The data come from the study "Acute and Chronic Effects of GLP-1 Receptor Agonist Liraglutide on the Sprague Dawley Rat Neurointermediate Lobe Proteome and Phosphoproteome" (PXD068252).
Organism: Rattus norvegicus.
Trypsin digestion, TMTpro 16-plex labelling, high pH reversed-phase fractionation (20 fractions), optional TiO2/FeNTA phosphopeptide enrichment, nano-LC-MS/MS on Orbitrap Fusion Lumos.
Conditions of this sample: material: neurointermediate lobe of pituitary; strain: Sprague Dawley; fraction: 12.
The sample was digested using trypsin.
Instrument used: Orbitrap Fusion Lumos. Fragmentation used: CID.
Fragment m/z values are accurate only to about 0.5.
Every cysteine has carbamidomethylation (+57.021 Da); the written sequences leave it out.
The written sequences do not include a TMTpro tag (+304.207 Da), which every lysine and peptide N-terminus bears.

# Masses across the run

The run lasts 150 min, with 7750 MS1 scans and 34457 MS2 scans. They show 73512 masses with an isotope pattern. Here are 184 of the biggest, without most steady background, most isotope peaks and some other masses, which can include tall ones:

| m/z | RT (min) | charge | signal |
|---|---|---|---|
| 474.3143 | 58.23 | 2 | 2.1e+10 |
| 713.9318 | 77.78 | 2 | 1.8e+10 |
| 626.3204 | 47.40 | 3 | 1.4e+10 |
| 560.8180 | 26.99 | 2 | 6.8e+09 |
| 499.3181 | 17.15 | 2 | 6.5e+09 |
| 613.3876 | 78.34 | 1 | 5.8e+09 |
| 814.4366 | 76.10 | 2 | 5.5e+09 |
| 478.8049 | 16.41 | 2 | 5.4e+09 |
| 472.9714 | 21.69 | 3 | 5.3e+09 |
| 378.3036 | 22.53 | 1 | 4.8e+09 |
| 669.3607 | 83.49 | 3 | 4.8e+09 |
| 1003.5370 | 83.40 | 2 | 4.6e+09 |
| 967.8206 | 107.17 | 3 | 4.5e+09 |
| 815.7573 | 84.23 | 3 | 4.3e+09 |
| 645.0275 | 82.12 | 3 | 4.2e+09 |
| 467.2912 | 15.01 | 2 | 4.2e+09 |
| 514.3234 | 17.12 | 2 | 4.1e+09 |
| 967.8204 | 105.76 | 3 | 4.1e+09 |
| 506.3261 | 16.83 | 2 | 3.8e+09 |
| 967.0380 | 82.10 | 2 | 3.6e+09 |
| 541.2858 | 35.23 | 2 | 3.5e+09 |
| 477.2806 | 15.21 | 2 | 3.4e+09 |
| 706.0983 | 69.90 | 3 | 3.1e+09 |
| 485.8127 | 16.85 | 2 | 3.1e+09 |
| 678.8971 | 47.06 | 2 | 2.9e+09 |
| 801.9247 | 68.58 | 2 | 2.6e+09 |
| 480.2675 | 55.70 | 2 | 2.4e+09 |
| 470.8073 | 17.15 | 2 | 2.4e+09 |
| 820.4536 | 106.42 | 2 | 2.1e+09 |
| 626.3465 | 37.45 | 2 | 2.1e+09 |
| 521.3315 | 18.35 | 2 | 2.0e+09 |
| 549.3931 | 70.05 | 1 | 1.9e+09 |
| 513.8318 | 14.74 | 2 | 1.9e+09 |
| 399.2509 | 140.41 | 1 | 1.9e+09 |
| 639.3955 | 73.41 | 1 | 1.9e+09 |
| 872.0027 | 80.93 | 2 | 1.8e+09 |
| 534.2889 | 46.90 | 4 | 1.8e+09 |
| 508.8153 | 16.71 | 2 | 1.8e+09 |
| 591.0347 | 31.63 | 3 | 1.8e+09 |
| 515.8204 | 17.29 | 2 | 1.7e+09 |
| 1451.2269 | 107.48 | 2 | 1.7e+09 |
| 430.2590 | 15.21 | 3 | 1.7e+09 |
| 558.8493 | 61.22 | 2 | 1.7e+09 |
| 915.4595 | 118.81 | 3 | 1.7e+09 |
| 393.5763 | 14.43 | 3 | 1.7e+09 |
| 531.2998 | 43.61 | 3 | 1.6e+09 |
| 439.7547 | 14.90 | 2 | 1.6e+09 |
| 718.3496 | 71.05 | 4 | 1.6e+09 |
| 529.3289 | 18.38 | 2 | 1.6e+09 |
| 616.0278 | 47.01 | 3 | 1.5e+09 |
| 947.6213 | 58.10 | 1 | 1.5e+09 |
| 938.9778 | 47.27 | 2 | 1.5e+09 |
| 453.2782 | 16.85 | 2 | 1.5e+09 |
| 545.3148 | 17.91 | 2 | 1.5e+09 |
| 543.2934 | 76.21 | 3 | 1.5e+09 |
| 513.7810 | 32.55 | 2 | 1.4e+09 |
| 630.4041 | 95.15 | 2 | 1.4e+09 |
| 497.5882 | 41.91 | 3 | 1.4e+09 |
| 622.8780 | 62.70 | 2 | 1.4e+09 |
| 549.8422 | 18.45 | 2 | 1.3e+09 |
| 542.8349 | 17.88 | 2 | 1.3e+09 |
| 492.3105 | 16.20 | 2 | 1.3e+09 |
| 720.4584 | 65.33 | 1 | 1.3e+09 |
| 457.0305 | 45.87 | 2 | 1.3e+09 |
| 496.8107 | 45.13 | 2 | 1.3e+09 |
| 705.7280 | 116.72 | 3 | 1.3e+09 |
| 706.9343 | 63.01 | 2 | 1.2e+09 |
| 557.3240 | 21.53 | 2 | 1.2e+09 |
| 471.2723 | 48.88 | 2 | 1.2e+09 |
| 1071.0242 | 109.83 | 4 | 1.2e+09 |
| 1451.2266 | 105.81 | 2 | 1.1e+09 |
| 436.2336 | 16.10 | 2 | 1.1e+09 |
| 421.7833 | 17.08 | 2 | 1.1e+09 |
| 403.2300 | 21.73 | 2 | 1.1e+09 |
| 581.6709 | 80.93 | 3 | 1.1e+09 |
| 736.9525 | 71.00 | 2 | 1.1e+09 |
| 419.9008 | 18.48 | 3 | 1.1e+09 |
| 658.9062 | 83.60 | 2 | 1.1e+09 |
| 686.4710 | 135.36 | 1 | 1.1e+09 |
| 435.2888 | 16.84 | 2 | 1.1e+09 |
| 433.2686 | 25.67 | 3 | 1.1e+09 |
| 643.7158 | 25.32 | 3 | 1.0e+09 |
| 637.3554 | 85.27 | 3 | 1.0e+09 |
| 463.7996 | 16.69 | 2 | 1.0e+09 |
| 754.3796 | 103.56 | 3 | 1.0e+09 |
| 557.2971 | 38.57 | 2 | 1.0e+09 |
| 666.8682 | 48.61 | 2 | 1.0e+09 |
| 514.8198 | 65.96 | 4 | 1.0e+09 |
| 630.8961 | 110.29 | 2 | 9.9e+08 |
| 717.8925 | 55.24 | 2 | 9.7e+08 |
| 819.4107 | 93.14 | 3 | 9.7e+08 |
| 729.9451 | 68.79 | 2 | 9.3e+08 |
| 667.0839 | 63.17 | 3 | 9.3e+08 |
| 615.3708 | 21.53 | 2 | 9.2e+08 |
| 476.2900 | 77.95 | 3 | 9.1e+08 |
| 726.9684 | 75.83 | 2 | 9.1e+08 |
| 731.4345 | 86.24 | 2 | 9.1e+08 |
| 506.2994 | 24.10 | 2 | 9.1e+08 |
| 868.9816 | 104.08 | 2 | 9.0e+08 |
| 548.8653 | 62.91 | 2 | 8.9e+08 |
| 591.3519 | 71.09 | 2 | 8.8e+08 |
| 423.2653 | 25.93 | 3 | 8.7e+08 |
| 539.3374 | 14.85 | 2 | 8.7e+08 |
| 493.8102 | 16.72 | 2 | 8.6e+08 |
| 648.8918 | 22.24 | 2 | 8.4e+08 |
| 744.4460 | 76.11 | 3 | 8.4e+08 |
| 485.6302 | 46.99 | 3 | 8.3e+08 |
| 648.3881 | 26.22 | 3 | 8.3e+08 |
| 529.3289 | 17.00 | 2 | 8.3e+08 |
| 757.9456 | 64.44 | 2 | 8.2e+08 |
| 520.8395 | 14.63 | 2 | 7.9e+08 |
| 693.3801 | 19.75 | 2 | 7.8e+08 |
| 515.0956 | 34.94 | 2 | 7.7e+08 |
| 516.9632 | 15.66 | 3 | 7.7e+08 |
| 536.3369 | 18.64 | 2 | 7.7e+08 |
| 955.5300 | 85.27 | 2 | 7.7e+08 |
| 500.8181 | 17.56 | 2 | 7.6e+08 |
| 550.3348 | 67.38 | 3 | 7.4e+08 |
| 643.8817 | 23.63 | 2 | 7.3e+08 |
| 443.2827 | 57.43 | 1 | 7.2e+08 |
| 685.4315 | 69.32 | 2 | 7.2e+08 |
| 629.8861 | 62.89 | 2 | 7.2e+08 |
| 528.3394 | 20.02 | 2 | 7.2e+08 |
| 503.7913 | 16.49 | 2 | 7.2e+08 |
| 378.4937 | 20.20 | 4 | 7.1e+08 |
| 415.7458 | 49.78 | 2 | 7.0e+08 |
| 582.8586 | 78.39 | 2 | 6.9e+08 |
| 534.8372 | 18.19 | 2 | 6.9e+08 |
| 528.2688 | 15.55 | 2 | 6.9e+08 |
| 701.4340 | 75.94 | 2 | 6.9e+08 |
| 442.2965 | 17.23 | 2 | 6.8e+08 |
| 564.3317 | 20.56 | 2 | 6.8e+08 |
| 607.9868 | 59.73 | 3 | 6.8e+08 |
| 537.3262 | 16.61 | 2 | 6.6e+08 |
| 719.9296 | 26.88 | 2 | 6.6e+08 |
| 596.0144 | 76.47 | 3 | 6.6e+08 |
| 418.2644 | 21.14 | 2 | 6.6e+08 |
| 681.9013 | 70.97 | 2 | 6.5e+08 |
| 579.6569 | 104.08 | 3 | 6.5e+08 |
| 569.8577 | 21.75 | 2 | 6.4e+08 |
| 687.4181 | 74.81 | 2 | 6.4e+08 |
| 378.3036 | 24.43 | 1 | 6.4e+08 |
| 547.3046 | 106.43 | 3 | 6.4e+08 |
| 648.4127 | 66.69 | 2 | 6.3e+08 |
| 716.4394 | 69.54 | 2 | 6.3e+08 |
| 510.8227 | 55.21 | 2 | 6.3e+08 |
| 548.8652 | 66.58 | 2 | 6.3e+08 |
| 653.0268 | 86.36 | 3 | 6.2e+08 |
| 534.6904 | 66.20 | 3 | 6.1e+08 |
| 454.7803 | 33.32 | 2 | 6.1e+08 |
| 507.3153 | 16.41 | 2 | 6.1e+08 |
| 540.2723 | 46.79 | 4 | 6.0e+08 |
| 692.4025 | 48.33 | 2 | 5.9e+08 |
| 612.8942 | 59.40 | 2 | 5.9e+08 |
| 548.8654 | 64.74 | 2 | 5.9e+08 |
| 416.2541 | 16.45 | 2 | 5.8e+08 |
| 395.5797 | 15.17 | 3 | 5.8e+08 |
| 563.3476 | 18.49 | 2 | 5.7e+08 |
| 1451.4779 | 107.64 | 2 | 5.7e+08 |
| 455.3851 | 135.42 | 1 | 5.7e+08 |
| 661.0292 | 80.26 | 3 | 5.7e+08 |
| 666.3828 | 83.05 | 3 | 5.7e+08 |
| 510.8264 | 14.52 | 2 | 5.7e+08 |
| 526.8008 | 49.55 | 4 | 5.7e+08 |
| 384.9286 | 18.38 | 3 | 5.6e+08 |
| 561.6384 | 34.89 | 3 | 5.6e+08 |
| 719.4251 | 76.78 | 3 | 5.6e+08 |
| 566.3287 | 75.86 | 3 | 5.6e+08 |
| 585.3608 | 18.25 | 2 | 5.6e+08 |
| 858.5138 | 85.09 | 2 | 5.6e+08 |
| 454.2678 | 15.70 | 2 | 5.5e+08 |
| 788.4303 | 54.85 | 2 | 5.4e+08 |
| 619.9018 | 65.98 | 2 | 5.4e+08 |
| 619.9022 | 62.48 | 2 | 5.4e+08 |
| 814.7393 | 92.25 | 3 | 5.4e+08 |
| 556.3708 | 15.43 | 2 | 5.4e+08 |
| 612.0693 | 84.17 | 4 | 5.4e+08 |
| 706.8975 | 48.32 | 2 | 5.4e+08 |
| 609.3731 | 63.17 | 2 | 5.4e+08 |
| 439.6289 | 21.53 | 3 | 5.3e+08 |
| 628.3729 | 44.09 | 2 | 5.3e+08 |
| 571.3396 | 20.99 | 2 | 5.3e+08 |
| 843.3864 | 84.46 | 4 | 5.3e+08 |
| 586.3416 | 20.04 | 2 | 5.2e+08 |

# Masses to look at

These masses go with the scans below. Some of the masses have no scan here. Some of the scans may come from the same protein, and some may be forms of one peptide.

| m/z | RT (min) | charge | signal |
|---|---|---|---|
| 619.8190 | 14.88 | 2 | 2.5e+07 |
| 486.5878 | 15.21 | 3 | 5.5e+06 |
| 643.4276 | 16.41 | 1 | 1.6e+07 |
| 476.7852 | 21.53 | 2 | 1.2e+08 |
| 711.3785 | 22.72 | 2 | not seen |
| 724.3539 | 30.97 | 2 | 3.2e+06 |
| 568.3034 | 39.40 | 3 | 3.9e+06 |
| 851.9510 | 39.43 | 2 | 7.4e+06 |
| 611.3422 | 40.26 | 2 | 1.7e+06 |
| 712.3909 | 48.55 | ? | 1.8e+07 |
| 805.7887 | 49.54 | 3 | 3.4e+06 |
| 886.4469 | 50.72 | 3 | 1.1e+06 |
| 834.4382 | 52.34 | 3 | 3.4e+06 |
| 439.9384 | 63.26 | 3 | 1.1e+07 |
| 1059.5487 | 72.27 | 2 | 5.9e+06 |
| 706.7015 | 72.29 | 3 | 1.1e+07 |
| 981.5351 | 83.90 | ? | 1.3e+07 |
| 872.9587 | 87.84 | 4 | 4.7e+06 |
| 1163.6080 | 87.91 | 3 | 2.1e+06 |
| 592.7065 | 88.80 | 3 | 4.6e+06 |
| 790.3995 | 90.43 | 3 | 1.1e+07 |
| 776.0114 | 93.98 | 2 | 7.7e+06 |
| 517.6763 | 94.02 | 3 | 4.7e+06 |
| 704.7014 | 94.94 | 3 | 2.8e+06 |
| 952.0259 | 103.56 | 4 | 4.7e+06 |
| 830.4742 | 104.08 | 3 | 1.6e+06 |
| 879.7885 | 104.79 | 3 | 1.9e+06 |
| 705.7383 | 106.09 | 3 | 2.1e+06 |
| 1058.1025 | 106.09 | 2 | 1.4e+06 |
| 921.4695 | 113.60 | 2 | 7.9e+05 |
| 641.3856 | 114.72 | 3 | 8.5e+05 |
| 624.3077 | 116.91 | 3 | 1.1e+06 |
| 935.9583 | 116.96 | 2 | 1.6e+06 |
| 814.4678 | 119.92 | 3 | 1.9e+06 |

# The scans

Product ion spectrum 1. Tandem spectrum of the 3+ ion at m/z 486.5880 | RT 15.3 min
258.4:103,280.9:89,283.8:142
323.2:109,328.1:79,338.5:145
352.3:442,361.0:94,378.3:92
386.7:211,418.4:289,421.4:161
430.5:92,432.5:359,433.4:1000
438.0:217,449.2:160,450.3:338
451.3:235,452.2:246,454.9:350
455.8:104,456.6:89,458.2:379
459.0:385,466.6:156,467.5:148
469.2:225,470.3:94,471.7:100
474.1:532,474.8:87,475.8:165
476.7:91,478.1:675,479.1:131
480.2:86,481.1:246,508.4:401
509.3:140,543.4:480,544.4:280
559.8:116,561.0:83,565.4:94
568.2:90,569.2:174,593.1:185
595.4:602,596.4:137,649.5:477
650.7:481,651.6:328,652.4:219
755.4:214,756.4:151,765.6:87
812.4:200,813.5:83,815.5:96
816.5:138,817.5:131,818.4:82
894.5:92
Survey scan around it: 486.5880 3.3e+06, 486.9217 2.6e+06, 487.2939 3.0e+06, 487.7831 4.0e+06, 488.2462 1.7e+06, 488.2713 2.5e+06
Rank 1: THCCSGK
Confidence: 0.95
Protein: Adhesion G protein-coupled receptor L3 (Adgrl3, Q9Z173)
Peak identities: 352.3: b3++, 378.3: a1 or y4++, 432.5: b4++, 433.4: y1-H2O, 451.3: y1, 458.2: y5++, 475.8: b5++, 508.4: y2, 509.3: y2 isotope, 543.4: b2, 595.4: y3, 596.4: y3 isotope, 755.4: y4

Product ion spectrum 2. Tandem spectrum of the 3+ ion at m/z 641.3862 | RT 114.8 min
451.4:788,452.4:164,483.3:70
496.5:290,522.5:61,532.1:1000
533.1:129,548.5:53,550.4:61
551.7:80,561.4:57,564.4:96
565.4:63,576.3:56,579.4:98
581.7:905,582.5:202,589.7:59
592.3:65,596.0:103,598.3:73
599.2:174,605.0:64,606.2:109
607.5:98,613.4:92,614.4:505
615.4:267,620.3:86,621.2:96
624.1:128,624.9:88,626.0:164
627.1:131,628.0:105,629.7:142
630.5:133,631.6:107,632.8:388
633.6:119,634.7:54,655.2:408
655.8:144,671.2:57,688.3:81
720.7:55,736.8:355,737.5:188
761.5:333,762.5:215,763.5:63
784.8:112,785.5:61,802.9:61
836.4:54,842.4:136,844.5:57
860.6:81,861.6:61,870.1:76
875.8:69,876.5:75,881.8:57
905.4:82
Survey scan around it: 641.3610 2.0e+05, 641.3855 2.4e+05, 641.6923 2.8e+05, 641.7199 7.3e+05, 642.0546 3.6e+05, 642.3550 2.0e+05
Rank 1: GLALGQFAVFYK
Confidence: 0.99
Protein: Mitochondrial tRNA-specific 2-thiouridylase 1 (Trmu, B1WC37)
Peak identities: 451.4: y1, 452.4: y1 isotope, 496.5: b7++, 532.1: b8++, 581.7: b9++, 614.4: y2, 615.4: y2 isotope, 632.8: y8++, 655.2: b10++, 736.8: b11++, 761.5: y3, 844.5: b6, 860.6: y4

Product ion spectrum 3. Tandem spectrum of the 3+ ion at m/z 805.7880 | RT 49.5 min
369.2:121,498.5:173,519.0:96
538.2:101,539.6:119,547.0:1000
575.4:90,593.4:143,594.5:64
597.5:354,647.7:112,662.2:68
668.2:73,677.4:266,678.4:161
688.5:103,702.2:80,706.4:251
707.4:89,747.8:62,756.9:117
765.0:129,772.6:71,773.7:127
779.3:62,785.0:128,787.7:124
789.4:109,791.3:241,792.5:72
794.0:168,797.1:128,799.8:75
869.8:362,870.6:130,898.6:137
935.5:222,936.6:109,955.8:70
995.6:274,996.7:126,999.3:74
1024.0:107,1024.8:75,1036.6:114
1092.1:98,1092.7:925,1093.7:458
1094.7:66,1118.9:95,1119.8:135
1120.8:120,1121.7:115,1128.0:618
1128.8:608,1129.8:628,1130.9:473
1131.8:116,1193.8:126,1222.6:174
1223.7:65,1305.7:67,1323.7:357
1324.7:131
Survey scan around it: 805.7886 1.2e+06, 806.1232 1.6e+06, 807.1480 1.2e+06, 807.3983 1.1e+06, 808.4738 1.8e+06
Rank 1: NSSLTQTGETPPPKPPR
Confidence: 0.99
Protein: Intraflagellar transport 43 (Ift43, A0A8I5ZRK4)
Peak identities: 369.2: y3, 498.5: y6++, 519.0: b7++, 547.0: y7++ or b8++, 593.4: b3, 594.5: b3 isotope, 597.5: y8++, 688.5: b4-H2O, 706.4: b4, 707.4: b4 isotope, 789.4: b5-H2O, 799.8: parent-H2O+++, 898.6: y5, 935.5: b6, 936.6: b6 isotope, 955.8: y15++, 995.6: y6, 996.7: y6 isotope, 999.3: y16++, 1024.0: b14++, 1036.6: b7, 1092.7: y7, 1093.7: y7 isotope, 1193.8: y8, 1222.6: b9, 1223.7: b9 isotope, 1305.7: b10-H2O, 1323.7: b10, 1324.7: b10 isotope

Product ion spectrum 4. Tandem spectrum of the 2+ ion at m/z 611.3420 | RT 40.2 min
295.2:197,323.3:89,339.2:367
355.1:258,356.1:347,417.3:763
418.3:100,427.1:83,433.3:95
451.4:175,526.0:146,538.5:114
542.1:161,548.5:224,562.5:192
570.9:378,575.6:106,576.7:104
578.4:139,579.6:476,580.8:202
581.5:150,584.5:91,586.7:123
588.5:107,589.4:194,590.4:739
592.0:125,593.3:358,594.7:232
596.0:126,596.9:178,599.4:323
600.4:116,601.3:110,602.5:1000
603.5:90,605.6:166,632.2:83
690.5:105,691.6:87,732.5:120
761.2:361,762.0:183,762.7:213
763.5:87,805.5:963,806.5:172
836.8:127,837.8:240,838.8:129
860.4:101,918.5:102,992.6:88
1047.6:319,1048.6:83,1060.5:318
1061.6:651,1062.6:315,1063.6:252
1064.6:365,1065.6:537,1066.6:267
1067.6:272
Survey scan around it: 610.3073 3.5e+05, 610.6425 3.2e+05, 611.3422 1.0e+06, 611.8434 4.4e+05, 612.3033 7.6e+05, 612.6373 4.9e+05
Rank 1: GTVQDLER
Confidence: 0.70
Protein: Tenascin XB (Tnxb, A0A8I6AJ44), if the peptide is right
Peak identities: 417.3: y3, 418.3: y3 isotope, 562.5: b3, 602.5: parent-H2O++, 690.5: b4, 805.5: b5, 806.5: b5 isotope, 860.4: y7, 918.5: b6, 1047.6: b7, 1048.6: b7 isotope

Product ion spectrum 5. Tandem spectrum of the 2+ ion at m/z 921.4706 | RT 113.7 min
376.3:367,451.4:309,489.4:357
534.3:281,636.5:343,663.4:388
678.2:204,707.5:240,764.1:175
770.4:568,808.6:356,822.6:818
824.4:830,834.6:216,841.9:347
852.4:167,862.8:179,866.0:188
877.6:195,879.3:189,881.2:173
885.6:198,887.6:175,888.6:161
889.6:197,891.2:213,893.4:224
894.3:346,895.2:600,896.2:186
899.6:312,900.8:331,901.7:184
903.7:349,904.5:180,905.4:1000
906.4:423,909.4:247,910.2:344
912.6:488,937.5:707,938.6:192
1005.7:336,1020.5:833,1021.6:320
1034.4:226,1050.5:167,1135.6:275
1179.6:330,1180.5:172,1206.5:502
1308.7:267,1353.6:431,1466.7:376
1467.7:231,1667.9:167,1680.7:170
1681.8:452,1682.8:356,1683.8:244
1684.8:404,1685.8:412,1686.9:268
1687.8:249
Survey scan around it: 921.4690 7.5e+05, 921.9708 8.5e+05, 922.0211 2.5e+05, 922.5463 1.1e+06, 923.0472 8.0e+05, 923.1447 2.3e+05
Rank 1: ALFADDIEEMVER
Confidence: 0.99
Protein: Zinc phosphodiesterase ELAC protein 2 (Elac2, Q8CGS5)
Peak identities: 376.3: b1, 489.4: b2, 534.3: y4, 636.5: b3, 663.4: y5, 707.5: b4, 822.6: b5, 905.4: y7, 906.4: y7 isotope, 912.6: parent-H2O++, 937.5: b6, 938.6: b6 isotope, 1020.5: y8, 1021.6: y8 isotope, 1050.5: b7, 1135.6: y9, 1179.6: b8, 1180.5: b8 isotope, 1206.5: y10, 1308.7: b9, 1353.6: y11, 1466.7: y12, 1467.7: y12 isotope, 1667.9: b12

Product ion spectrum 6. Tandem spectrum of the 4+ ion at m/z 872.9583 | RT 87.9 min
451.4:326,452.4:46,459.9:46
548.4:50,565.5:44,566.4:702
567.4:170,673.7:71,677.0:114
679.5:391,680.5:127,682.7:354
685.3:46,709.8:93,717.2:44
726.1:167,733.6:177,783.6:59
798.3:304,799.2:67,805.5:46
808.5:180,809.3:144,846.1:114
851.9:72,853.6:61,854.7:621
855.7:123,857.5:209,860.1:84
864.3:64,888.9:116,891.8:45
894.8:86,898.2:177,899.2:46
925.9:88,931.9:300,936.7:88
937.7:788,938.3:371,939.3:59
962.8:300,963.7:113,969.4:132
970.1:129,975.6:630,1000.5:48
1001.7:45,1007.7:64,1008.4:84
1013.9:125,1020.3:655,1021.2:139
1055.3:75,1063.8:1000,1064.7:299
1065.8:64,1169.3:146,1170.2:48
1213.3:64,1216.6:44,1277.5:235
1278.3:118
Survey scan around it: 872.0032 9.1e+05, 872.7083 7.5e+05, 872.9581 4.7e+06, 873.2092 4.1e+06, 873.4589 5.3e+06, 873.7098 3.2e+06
Rank 1: GDGTAVDKLELSEDSPNSEQELDK
Confidence: 0.99
Protein: Enhancer trap locus 4 (Etl4, A0A8I6GEH8)
Peak identities: 451.4: y1, 452.4: y1 isotope, 548.4: y2-H2O, 566.4: y2, 567.4: y2 isotope, 677.0: b8++, 679.5: y3, 680.5: y3 isotope, 682.7: y9++, 726.1: y10++, 733.6: b9++, 783.6: y11++, 798.3: b10++, 805.5: b6, 808.5: y4, 854.7: b11++, 857.5: y17+++, 891.8: y13++, 898.2: b12++, 936.7: y5, 962.8: b13++, 1020.3: b14++, 1063.8: b15++, 1169.3: b17++, 1277.5: b19++

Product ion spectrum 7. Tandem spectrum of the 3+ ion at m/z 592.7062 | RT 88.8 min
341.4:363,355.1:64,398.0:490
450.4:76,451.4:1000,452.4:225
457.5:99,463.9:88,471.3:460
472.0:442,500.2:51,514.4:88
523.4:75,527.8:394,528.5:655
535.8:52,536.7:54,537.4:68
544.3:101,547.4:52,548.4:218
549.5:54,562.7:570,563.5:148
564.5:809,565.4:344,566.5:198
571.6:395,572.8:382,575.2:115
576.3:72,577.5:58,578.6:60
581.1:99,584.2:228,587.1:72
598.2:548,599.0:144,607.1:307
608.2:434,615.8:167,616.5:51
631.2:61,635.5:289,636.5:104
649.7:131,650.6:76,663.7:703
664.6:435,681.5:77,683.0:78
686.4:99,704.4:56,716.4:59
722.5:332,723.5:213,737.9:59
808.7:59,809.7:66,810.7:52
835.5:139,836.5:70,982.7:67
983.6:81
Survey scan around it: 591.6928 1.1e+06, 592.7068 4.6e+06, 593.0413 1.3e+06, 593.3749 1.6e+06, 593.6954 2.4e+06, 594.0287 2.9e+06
Rank 1: APAHIFLSALK
Confidence: 0.99
Protein: Protein 4.2 (Epb42, A6HPL9)
Peak identities: 341.4: b4++, 398.0: b5++, 451.4: y1, 452.4: y1 isotope, 471.3: b6++, 527.8: b7++, 544.3: b3, 548.4: y7++, 564.5: y2, 565.4: y2 isotope, 571.6: b8++, 607.1: b9++, 635.5: y3, 636.5: y3 isotope, 663.7: b10++, 681.5: b4, 722.5: y4, 835.5: y5, 836.5: y5 isotope, 982.7: y6

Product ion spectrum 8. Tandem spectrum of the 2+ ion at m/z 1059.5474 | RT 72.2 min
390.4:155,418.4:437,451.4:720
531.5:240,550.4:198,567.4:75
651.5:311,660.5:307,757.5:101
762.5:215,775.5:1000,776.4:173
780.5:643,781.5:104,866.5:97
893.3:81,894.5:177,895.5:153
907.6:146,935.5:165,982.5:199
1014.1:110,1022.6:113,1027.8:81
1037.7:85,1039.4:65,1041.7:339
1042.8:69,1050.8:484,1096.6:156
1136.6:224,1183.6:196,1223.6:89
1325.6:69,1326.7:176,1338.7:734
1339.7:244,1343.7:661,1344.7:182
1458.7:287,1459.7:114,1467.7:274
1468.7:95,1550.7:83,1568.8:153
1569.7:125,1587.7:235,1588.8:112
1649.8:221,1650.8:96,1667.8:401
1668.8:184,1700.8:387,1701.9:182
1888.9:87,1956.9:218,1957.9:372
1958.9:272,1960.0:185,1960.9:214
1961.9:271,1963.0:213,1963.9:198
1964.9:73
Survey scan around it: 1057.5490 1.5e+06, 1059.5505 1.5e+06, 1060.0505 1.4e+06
Rank 1: IIEDCSNSDETVK
Confidence: 0.99
Protein: ubiquitinyl hydrolase 1 (Usp9x, A0A0G2K2C7)
Peak identities: 390.4: a1, 418.4: b1, 451.4: y1, 531.5: b2, 550.4: y2, 651.5: y3, 660.5: b3, 757.5: b4-H2O, 762.5: y4-H2O, 775.5: b4, 776.4: b4 isotope, 780.5: y4, 781.5: y4 isotope, 895.5: y5, 907.6: a5, 935.5: b5, 982.5: y6, 1022.6: b6, 1050.8: parent-H2O++, 1096.6: y7, 1136.6: b7, 1183.6: y8, 1223.6: b8, 1325.6: y9-H2O, 1326.7: y9-NH3, 1338.7: b9, 1339.7: b9 isotope, 1343.7: y9, 1344.7: y9 isotope, 1458.7: y10, 1459.7: y10 isotope, 1467.7: b10, 1468.7: b10 isotope, 1550.7: b11-H2O, 1568.8: b11, 1587.7: y11, 1588.8: y11 isotope, 1649.8: b12-H2O, 1667.8: b12, 1668.8: b12 isotope, 1700.8: y12, 1701.9: y12 isotope

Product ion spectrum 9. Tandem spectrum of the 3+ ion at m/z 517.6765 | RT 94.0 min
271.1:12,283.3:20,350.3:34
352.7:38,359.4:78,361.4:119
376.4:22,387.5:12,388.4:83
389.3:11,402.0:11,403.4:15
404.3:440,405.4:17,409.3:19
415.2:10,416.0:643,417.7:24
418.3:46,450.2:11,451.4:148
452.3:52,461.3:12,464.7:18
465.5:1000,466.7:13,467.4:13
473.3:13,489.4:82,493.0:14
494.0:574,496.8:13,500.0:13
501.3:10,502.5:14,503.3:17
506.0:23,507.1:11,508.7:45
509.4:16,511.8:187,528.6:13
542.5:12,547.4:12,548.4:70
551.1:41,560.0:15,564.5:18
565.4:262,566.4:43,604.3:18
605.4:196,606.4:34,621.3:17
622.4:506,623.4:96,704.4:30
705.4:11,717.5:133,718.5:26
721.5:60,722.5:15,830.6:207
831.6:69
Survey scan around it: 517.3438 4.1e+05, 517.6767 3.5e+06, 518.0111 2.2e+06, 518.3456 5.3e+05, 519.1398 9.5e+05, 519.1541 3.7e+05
Rank 1: VITVLVGNK
Confidence: 0.99
Protein: Ras-related protein Rab-30 (Rab30, A6I665)
Peak identities: 350.3: b4-H2O++, 359.4: b4++, 361.4: y4++, 376.4: a1, 404.3: b1, 405.4: b1 isotope, 416.0: b5++, 451.4: y1, 452.3: y1 isotope, 465.5: b6++, 489.4: a2, 494.0: b7++, 511.8: parent-H2O+++, 548.4: y2-NH3, 565.4: y2, 566.4: y2 isotope, 605.4: y3-NH3, 606.4: y3-NH3 isotope, 622.4: y3, 623.4: y3 isotope, 717.5: b4, 718.5: b4 isotope, 721.5: y4, 722.5: y4 isotope, 830.6: b5, 831.6: b5 isotope

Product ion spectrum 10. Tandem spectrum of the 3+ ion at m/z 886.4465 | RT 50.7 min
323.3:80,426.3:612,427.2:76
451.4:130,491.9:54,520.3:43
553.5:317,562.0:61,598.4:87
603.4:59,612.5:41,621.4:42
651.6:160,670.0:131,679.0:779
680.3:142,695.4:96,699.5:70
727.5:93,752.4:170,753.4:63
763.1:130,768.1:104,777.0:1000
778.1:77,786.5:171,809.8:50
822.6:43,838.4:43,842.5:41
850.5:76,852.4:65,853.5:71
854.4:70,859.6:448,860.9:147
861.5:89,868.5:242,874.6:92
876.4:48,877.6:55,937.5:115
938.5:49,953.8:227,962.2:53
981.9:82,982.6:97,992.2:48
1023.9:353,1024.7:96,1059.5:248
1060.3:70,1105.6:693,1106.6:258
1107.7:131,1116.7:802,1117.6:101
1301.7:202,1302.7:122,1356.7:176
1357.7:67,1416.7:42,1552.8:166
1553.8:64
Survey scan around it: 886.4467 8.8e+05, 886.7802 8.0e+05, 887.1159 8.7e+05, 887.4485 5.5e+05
Rank 1: HGPVSAEGTTDPVPAGQGPGDPGPR
Confidence: 0.99
Protein: Tenascin XB (Tnxb, A0A8I6AJ44)
Peak identities: 426.3: y4, 491.9: b7++, 520.3: b8++, 553.5: y12++, 598.4: y6, 621.4: b10++, 651.6: y14++, 679.0: b11++, 695.4: y7 or b4, 727.5: b12++, 752.4: y8, 753.4: y8 isotope, 768.1: b13-H2O++, 777.0: b13++, 809.8: y17++, 838.4: y18++, 853.5: b6, 937.5: y10, 953.8: b17++, 981.9: y21++ or b18++, 982.6: b7, 1059.5: b20++, 1105.6: y12, 1106.6: y12 isotope, 1116.7: b21++, 1301.7: y14, 1302.7: y14 isotope, 1356.7: b11, 1357.7: b11 isotope, 1416.7: y15, 1552.8: b13, 1553.8: b13 isotope

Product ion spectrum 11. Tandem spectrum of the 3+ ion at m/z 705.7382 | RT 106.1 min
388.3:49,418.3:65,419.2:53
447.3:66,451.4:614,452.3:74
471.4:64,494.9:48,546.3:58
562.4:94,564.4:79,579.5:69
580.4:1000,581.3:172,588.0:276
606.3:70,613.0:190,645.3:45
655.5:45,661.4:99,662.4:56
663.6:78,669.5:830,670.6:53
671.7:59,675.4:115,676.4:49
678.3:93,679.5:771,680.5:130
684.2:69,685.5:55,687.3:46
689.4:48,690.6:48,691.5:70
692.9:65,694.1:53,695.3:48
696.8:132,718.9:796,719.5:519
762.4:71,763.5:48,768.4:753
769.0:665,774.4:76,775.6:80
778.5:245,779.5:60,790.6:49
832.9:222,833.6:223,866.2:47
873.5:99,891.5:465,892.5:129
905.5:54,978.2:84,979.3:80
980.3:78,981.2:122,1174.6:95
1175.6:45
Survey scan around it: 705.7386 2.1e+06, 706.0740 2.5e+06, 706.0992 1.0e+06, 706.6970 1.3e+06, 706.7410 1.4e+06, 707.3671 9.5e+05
Rank 1: ISGLSEPWYVVEK
Confidence: 0.99
Protein: Mitochondrial tRNA-specific 2-thiouridylase 1 (Trmu, B1WC37)
Peak identities: 418.3: b1, 451.4: y1, 452.3: y1 isotope, 471.4: y5++, 494.9: b7++, 562.4: b3, 564.4: y6++, 580.4: y2, 581.3: y2 isotope, 588.0: b8++, 613.0: y7++, 661.4: y3-H2O, 669.5: b9++, 675.4: b4, 676.4: b4 isotope, 679.5: y3, 680.5: y3 isotope, 718.9: b10++, 762.4: b5, 768.4: b11++, 778.5: y4, 779.5: y4 isotope, 832.9: b12++, 873.5: b6-H2O, 891.5: b6, 892.5: b6 isotope, 1174.6: b8, 1175.6: b8 isotope

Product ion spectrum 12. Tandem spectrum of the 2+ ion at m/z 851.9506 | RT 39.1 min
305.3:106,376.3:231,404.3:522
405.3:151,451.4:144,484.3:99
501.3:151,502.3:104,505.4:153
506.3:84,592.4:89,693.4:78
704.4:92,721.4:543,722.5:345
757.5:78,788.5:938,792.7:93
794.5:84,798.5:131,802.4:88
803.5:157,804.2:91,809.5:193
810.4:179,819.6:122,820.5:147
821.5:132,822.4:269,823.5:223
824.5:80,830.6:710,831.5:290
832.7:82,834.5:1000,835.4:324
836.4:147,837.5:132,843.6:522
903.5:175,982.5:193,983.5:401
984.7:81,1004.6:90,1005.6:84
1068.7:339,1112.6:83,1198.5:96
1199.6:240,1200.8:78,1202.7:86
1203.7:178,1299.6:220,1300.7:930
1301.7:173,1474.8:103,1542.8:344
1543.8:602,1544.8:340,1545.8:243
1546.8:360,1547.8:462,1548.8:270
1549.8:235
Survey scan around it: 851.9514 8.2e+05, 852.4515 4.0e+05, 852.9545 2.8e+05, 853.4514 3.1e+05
Rank 1: VTSEEPGPTPQTR
Confidence: 0.99
Protein: Enhancer trap locus 4 (Etl4, A0A8I6GEH8)
Peak identities: 376.3: a1, 404.3: b1 or y3, 484.3: y4-NH3, 501.3: y4, 505.4: b2, 592.4: b3, 693.4: a4, 704.4: b4-NH3, 721.4: b4, 822.4: a5, 982.5: y9, 1004.6: b7, 1198.5: y11, 1202.7: b9, 1299.6: y12

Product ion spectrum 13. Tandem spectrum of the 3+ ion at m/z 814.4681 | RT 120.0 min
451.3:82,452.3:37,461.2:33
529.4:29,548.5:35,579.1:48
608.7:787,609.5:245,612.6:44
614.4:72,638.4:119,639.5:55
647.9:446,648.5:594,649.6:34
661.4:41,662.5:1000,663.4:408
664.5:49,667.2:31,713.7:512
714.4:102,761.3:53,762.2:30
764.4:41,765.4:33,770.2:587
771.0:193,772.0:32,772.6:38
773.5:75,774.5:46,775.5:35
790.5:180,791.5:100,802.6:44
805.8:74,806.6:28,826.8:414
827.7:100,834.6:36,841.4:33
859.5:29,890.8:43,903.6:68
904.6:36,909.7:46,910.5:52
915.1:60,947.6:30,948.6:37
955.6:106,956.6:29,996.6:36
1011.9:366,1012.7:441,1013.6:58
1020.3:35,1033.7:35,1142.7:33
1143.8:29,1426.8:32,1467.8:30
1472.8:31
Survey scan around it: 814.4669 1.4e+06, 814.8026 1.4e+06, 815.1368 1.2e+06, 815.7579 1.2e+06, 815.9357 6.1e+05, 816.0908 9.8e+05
Rank 1: YGLPVNFQAMLLQPNK
Confidence: 0.99
Protein: V-type proton ATPase subunit C 1 (Atp6v1c1, Q5FVI6)
Peak identities: 451.3: y1, 638.4: b3, 639.5: b3 isotope, 647.9: b9++, 662.5: y3, 663.4: y3 isotope, 713.7: b10++, 770.2: b11++, 773.5: y4-NH3, 774.5: y4-NH3 isotope, 790.5: y4, 791.5: y4 isotope, 826.8: b12++, 834.6: b5, 903.6: y5, 904.6: y5 isotope, 948.6: b6

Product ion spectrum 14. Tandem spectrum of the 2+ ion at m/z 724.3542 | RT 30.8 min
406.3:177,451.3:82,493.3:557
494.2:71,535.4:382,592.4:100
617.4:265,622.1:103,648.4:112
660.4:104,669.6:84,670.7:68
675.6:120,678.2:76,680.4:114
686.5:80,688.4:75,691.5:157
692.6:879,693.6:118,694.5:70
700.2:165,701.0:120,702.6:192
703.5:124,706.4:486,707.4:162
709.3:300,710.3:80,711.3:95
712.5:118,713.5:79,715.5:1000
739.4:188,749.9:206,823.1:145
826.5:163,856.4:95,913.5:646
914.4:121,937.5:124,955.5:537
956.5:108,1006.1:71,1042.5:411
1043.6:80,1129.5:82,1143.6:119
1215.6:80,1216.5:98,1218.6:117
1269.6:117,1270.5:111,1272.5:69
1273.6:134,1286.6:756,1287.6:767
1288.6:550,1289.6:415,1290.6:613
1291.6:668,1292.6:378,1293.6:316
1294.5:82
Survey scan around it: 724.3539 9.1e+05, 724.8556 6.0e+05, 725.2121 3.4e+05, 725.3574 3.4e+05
Rank 1: TEGFSESSGSR
Confidence: 0.99
Protein: Collagen alpha-5(VI) chain (Col6a5, A0A0G2JTX7)
Peak identities: 406.3: b1 or y4, 493.3: y5, 494.2: y5 isotope, 535.4: b2, 592.4: b3, 709.3: y7, 710.3: y7 isotope, 715.5: parent-H2O++, 739.4: b4, 826.5: b5, 856.4: y8, 913.5: y9, 914.4: y9 isotope, 937.5: b6-H2O, 955.5: b6, 956.5: b6 isotope, 1042.5: y10, 1043.6: y10 isotope, 1129.5: b8, 1273.6: b10

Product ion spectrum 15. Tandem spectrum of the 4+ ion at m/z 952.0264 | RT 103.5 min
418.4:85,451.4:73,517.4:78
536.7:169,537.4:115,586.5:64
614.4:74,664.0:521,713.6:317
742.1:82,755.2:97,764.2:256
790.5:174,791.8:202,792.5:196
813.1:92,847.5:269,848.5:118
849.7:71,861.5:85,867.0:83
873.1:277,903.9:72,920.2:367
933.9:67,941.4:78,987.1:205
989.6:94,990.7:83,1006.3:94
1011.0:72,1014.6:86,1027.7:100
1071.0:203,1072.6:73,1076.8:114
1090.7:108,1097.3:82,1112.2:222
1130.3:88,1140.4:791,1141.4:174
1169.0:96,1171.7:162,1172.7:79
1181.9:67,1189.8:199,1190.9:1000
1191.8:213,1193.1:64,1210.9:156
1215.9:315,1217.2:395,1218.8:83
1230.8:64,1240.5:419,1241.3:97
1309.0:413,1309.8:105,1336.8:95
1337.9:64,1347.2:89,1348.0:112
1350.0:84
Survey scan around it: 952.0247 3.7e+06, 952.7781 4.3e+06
Rank 1: IVSGEAQTVHVTPENLQDFVGKPVFTVER
Confidence: 0.99
Protein: Lon protease homolog, mitochondrial (Lonp1, Q924S5)
Peak identities: 418.4: b1, 517.4: b2, 586.5: b3-H2O, 664.0: b10++, 713.6: b11++, 764.2: b12++, 790.5: b5, 847.5: y7, 848.5: y7 isotope, 861.5: b6, 873.1: y20+++, 987.1: b22+++, 989.6: b7, 1006.3: y24+++, 1072.6: b8-H2O, 1090.7: b8, 1097.3: y27+++, 1112.2: b18++, 1130.3: y28+++, 1140.4: y17++, 1171.7: b9-H2O, 1181.9: y18-H2O++, 1189.8: b9, 1190.9: y18++, 1240.5: y19++, 1309.0: y20++, 1336.8: y9, 1337.9: y9 isotope

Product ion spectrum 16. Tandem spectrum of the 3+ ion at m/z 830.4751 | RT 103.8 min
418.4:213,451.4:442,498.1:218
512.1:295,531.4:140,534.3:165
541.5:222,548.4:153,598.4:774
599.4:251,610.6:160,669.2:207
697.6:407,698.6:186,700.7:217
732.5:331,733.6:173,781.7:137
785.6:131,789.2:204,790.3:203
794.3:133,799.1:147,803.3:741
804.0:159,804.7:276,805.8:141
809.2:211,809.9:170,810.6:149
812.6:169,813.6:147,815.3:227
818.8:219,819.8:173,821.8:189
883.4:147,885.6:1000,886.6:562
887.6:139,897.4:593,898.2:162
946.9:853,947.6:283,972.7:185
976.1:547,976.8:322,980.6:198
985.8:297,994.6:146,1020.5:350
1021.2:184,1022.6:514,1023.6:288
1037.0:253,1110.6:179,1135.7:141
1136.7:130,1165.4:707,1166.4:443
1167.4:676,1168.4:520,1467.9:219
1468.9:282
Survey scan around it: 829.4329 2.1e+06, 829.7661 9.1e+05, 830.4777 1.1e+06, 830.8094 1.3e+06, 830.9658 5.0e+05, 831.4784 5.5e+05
Rank 1: ILGSGVYSSSVLHGMVFK
Confidence: 0.99
Protein: T-complex protein 1 subunit theta (Cct8, D4ACB8)
Peak identities: 418.4: b1, 451.4: y1, 512.1: y6++, 531.4: b2, 598.4: y2, 599.4: y2 isotope, 697.6: y3, 698.6: y3 isotope, 732.5: b5, 733.6: b5 isotope, 803.3: b13++, 810.6: y4-H2O, 885.6: y5, 886.6: y5 isotope, 897.4: b15++, 946.9: b16++, 994.6: b7, 1020.5: b17++, 1022.6: y6, 1023.6: y6 isotope, 1135.7: y7, 1467.9: b12

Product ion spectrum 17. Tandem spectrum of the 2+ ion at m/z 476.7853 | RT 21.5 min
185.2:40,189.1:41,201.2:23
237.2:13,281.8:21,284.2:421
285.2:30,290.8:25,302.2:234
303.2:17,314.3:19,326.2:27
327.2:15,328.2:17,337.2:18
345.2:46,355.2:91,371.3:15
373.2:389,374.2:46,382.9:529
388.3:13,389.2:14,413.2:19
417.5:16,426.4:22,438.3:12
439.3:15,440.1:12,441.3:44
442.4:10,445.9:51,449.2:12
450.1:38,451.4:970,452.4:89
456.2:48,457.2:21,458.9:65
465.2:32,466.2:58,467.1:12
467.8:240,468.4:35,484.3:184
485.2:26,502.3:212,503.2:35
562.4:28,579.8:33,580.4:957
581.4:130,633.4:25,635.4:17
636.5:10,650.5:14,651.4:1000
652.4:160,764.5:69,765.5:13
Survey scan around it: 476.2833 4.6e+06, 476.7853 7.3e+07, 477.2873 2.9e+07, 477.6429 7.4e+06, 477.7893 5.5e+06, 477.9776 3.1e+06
Rank 1: no peptide assigned

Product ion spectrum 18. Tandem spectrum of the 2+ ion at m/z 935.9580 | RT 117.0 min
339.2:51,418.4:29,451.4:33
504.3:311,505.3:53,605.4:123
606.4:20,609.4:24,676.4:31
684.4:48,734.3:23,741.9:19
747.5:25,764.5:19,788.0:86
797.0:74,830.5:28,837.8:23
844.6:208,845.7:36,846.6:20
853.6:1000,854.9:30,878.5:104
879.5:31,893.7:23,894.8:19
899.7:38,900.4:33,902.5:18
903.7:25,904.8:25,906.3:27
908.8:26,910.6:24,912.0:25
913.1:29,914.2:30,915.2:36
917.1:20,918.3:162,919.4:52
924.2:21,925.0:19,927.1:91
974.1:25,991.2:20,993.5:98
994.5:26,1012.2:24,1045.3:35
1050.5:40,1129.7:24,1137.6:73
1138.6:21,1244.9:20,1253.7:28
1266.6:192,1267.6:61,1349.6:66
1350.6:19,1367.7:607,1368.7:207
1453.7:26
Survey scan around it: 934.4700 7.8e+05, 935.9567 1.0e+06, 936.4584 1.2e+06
Rank 1: IEEAMDGSETPQLF
Confidence: 0.99
Protein: Splicing factor 3b, subunit 2 (Predicted), isoform CRA_a (Sf3b2, A6HZ38)
Peak identities: 418.4: b1, 504.3: y4, 505.3: y4 isotope, 605.4: y5, 606.4: y5 isotope, 676.4: b3, 734.3: y6, 747.5: b4, 878.5: y8 or b5, 927.1: parent-H2O++, 993.5: y9 or b6, 1050.5: b7, 1137.6: b8, 1138.6: b8 isotope, 1266.6: b9, 1267.6: b9 isotope, 1349.6: b10-H2O, 1350.6: b10-H2O isotope, 1367.7: b10, 1368.7: b10 isotope, 1453.7: y13

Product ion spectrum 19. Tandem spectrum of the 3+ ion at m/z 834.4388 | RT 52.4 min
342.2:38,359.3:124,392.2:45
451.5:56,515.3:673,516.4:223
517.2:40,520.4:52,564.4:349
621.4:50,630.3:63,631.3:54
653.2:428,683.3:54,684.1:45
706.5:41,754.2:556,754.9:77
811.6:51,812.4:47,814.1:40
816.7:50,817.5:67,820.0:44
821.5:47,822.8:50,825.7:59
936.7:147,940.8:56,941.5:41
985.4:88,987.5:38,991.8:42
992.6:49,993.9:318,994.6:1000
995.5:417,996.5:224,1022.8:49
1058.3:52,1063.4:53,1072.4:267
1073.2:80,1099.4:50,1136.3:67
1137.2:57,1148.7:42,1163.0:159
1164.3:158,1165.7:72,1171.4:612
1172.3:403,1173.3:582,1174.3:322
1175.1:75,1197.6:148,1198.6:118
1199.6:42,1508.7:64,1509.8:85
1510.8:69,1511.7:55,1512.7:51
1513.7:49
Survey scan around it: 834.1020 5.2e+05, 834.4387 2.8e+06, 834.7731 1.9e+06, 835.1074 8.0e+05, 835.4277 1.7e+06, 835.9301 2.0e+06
Rank 1: SQTSTADSDLKEDGVPSR
Confidence: 0.99
Protein: MAP/microtubule affinity-regulating kinase 3 (Mark3, Q8VHF0)
Peak identities: 342.2: y3-NH3, 359.3: y3, 392.2: b1, 515.3: y5, 516.4: y5 isotope, 520.4: b2, 621.4: b3, 630.3: y6, 653.2: y9++, 754.2: y11++, 811.6: y12++, 936.7: b12++, 985.4: b13-H2O++, 991.8: y16++, 993.9: b13++, 1022.8: b14++, 1072.4: b15++, 1164.3: b17++, 1197.6: b9, 1198.6: b9 isotope

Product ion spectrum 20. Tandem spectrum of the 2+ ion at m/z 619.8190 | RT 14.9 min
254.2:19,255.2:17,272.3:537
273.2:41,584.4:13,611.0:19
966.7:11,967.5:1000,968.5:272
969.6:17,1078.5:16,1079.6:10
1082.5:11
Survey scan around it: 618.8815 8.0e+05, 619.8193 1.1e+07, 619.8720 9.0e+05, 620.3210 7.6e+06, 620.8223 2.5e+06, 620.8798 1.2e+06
Rank 1: SSSSQADPR
Confidence: 0.60
Protein: Receptor expression-enhancing protein (Reep2, A0A0G2K1L5), if the peptide is right
Peak identities: 272.3: y2, 967.5: b7, 968.5: b7 isotope

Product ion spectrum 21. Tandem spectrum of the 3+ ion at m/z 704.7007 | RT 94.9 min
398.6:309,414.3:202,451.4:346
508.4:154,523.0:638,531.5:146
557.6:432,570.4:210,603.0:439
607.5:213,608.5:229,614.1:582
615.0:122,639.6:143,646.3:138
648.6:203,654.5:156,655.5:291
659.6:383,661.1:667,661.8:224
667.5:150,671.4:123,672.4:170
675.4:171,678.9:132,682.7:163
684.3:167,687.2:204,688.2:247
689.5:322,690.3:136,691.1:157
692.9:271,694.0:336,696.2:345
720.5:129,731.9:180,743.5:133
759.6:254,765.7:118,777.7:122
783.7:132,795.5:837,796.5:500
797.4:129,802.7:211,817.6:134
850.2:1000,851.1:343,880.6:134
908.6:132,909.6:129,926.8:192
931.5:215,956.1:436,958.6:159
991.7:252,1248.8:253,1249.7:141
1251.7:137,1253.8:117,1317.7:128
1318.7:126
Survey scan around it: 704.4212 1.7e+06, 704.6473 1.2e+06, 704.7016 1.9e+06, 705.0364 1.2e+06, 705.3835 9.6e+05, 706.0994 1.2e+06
Rank 1: DAYYNLCLPQRPNAL
Confidence: 0.98
Protein: Ufm1-specific protease 2 (Ufsp2, Q5XIB4)
Peak identities: 398.6: y7++, 414.3: y4, 570.4: y5, 603.0: b7++, 648.6: y11++, 654.5: b3, 659.6: b8++, 795.5: y7, 796.5: y7 isotope, 817.6: b4, 850.2: b11++, 908.6: y8, 931.5: b5, 1317.7: b8, 1318.7: b8 isotope

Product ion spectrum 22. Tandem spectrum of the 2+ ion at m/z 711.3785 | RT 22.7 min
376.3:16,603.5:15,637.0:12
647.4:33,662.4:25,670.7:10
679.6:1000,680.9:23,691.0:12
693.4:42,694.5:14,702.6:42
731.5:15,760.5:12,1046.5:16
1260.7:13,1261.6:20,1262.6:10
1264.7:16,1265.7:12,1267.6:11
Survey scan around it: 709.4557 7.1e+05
Rank 1: AAGVQGPSQM[Oxidation]R
Confidence: 0.90
Protein: Zinc finger CCCH-type antiviral protein 1 (Zc3hav1, Q8K3Y6)
Peak identities: 702.6: parent-H2O++, 731.5: b5

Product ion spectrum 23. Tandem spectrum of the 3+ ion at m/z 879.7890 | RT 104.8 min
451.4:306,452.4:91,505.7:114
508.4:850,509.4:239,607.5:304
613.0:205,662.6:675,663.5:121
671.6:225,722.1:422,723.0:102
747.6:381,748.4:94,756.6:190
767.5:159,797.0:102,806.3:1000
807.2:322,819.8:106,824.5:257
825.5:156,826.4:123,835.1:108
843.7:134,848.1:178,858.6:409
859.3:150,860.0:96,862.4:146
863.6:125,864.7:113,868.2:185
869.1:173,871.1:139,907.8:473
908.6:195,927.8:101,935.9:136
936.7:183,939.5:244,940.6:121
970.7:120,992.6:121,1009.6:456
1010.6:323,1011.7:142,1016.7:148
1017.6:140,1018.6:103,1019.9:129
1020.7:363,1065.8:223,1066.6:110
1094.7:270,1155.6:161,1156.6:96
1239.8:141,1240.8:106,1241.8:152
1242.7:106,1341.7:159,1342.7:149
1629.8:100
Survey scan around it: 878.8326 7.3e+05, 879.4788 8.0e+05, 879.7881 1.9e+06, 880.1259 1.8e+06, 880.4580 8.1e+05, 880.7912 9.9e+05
Rank 1: FDQMLSESVTSVQGGCVGK
Confidence: 0.99
Protein: Bardet-Biedl syndrome 7 protein homolog (Bbs7, Q66H90)
Peak identities: 451.4: y1, 508.4: y2, 509.4: y2 isotope, 607.5: y3, 662.6: b9-H2O++, 671.6: b9++, 722.1: b10++, 756.6: b11-H2O++, 767.5: y4, 806.3: y13++ or b12-H2O++, 824.5: y5, 825.5: y5 isotope, 907.8: b14++, 935.9: b15++, 939.5: b5, 940.6: b5 isotope, 992.6: y7-NH3, 1009.6: y7, 1010.6: y7 isotope, 1065.8: b17++, 1155.6: b7, 1156.6: b7 isotope, 1341.7: b9, 1342.7: b9 isotope

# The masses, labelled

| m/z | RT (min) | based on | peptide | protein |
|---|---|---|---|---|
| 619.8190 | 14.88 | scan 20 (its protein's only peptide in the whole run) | SSSSQADPR (uncertain) | Reep2, if the peptide is right (rests on one peptide) |
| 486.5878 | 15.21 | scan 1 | THCCSGK | Adgrl3 |
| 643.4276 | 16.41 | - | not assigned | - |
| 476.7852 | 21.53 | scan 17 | not assigned | - |
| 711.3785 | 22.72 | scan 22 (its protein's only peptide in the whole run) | AAGVQGPSQM[Oxidation]R | Zc3hav1 (rests on one peptide) |
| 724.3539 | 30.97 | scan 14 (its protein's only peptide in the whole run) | TEGFSESSGSR | Col6a5 (rests on one peptide) |
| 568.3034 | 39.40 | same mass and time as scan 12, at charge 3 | VTSEEPGPTPQTR | Etl4 |
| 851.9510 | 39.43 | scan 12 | VTSEEPGPTPQTR | Etl4 |
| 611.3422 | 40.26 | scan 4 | GTVQDLER (uncertain) | Tnxb, if the peptide is right |
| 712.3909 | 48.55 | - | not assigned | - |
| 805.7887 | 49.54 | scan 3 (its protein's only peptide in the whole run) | NSSLTQTGETPPPKPPR | Ift43 (rests on one peptide) |
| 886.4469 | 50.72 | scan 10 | HGPVSAEGTTDPVPAGQGPGDPGPR | Tnxb |
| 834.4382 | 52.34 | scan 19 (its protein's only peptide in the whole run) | SQTSTADSDLKEDGVPSR | Mark3 (rests on one peptide) |
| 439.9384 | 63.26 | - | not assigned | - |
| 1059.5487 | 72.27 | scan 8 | IIEDCSNSDETVK | Usp9x |
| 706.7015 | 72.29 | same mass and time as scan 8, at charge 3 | IIEDCSNSDETVK | Usp9x |
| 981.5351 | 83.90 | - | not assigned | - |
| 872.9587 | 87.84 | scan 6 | GDGTAVDKLELSEDSPNSEQELDK | Etl4 |
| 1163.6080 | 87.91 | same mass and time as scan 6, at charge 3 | GDGTAVDKLELSEDSPNSEQELDK | Etl4 |
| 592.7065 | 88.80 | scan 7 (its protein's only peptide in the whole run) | APAHIFLSALK | Epb42 (rests on one peptide) |
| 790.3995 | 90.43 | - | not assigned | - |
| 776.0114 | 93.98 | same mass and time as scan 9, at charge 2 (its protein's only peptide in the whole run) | VITVLVGNK | Rab30 (rests on one peptide) |
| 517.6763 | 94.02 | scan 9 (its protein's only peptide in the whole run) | VITVLVGNK | Rab30 (rests on one peptide) |
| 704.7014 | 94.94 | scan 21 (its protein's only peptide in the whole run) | DAYYNLCLPQRPNAL | Ufsp2 (rests on one peptide) |
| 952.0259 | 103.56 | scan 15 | IVSGEAQTVHVTPENLQDFVGKPVFTVER | Lonp1 |
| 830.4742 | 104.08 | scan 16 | ILGSGVYSSSVLHGMVFK | Cct8 |
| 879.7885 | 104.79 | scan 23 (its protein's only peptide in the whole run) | FDQMLSESVTSVQGGCVGK | Bbs7 (rests on one peptide) |
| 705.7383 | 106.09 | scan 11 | ISGLSEPWYVVEK | Trmu |
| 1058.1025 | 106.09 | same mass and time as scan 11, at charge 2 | ISGLSEPWYVVEK | Trmu |
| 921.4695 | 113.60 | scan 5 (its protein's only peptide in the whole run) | ALFADDIEEMVER | Elac2 (rests on one peptide) |
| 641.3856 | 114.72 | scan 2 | GLALGQFAVFYK | Trmu |
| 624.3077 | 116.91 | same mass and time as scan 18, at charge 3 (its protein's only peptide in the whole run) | IEEAMDGSETPQLF | Sf3b2 (rests on one peptide) |
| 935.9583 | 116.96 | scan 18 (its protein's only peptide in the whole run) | IEEAMDGSETPQLF | Sf3b2 (rests on one peptide) |
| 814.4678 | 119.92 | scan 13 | YGLPVNFQAMLLQPNK | Atp6v1c1 |

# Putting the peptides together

- Scans 2 and 11: 2 peptides of Mitochondrial tRNA-specific 2-thiouridylase 1 (Trmu, B1WC37). These scans cover residues 294-306 and 386-397 of its 441 residues.
- Scans 6 and 12: 2 peptides of Enhancer trap locus 4 (Etl4, A0A8I6GEH8). These scans cover residues 1071-1094 and 1137-1149 of its 1992 residues.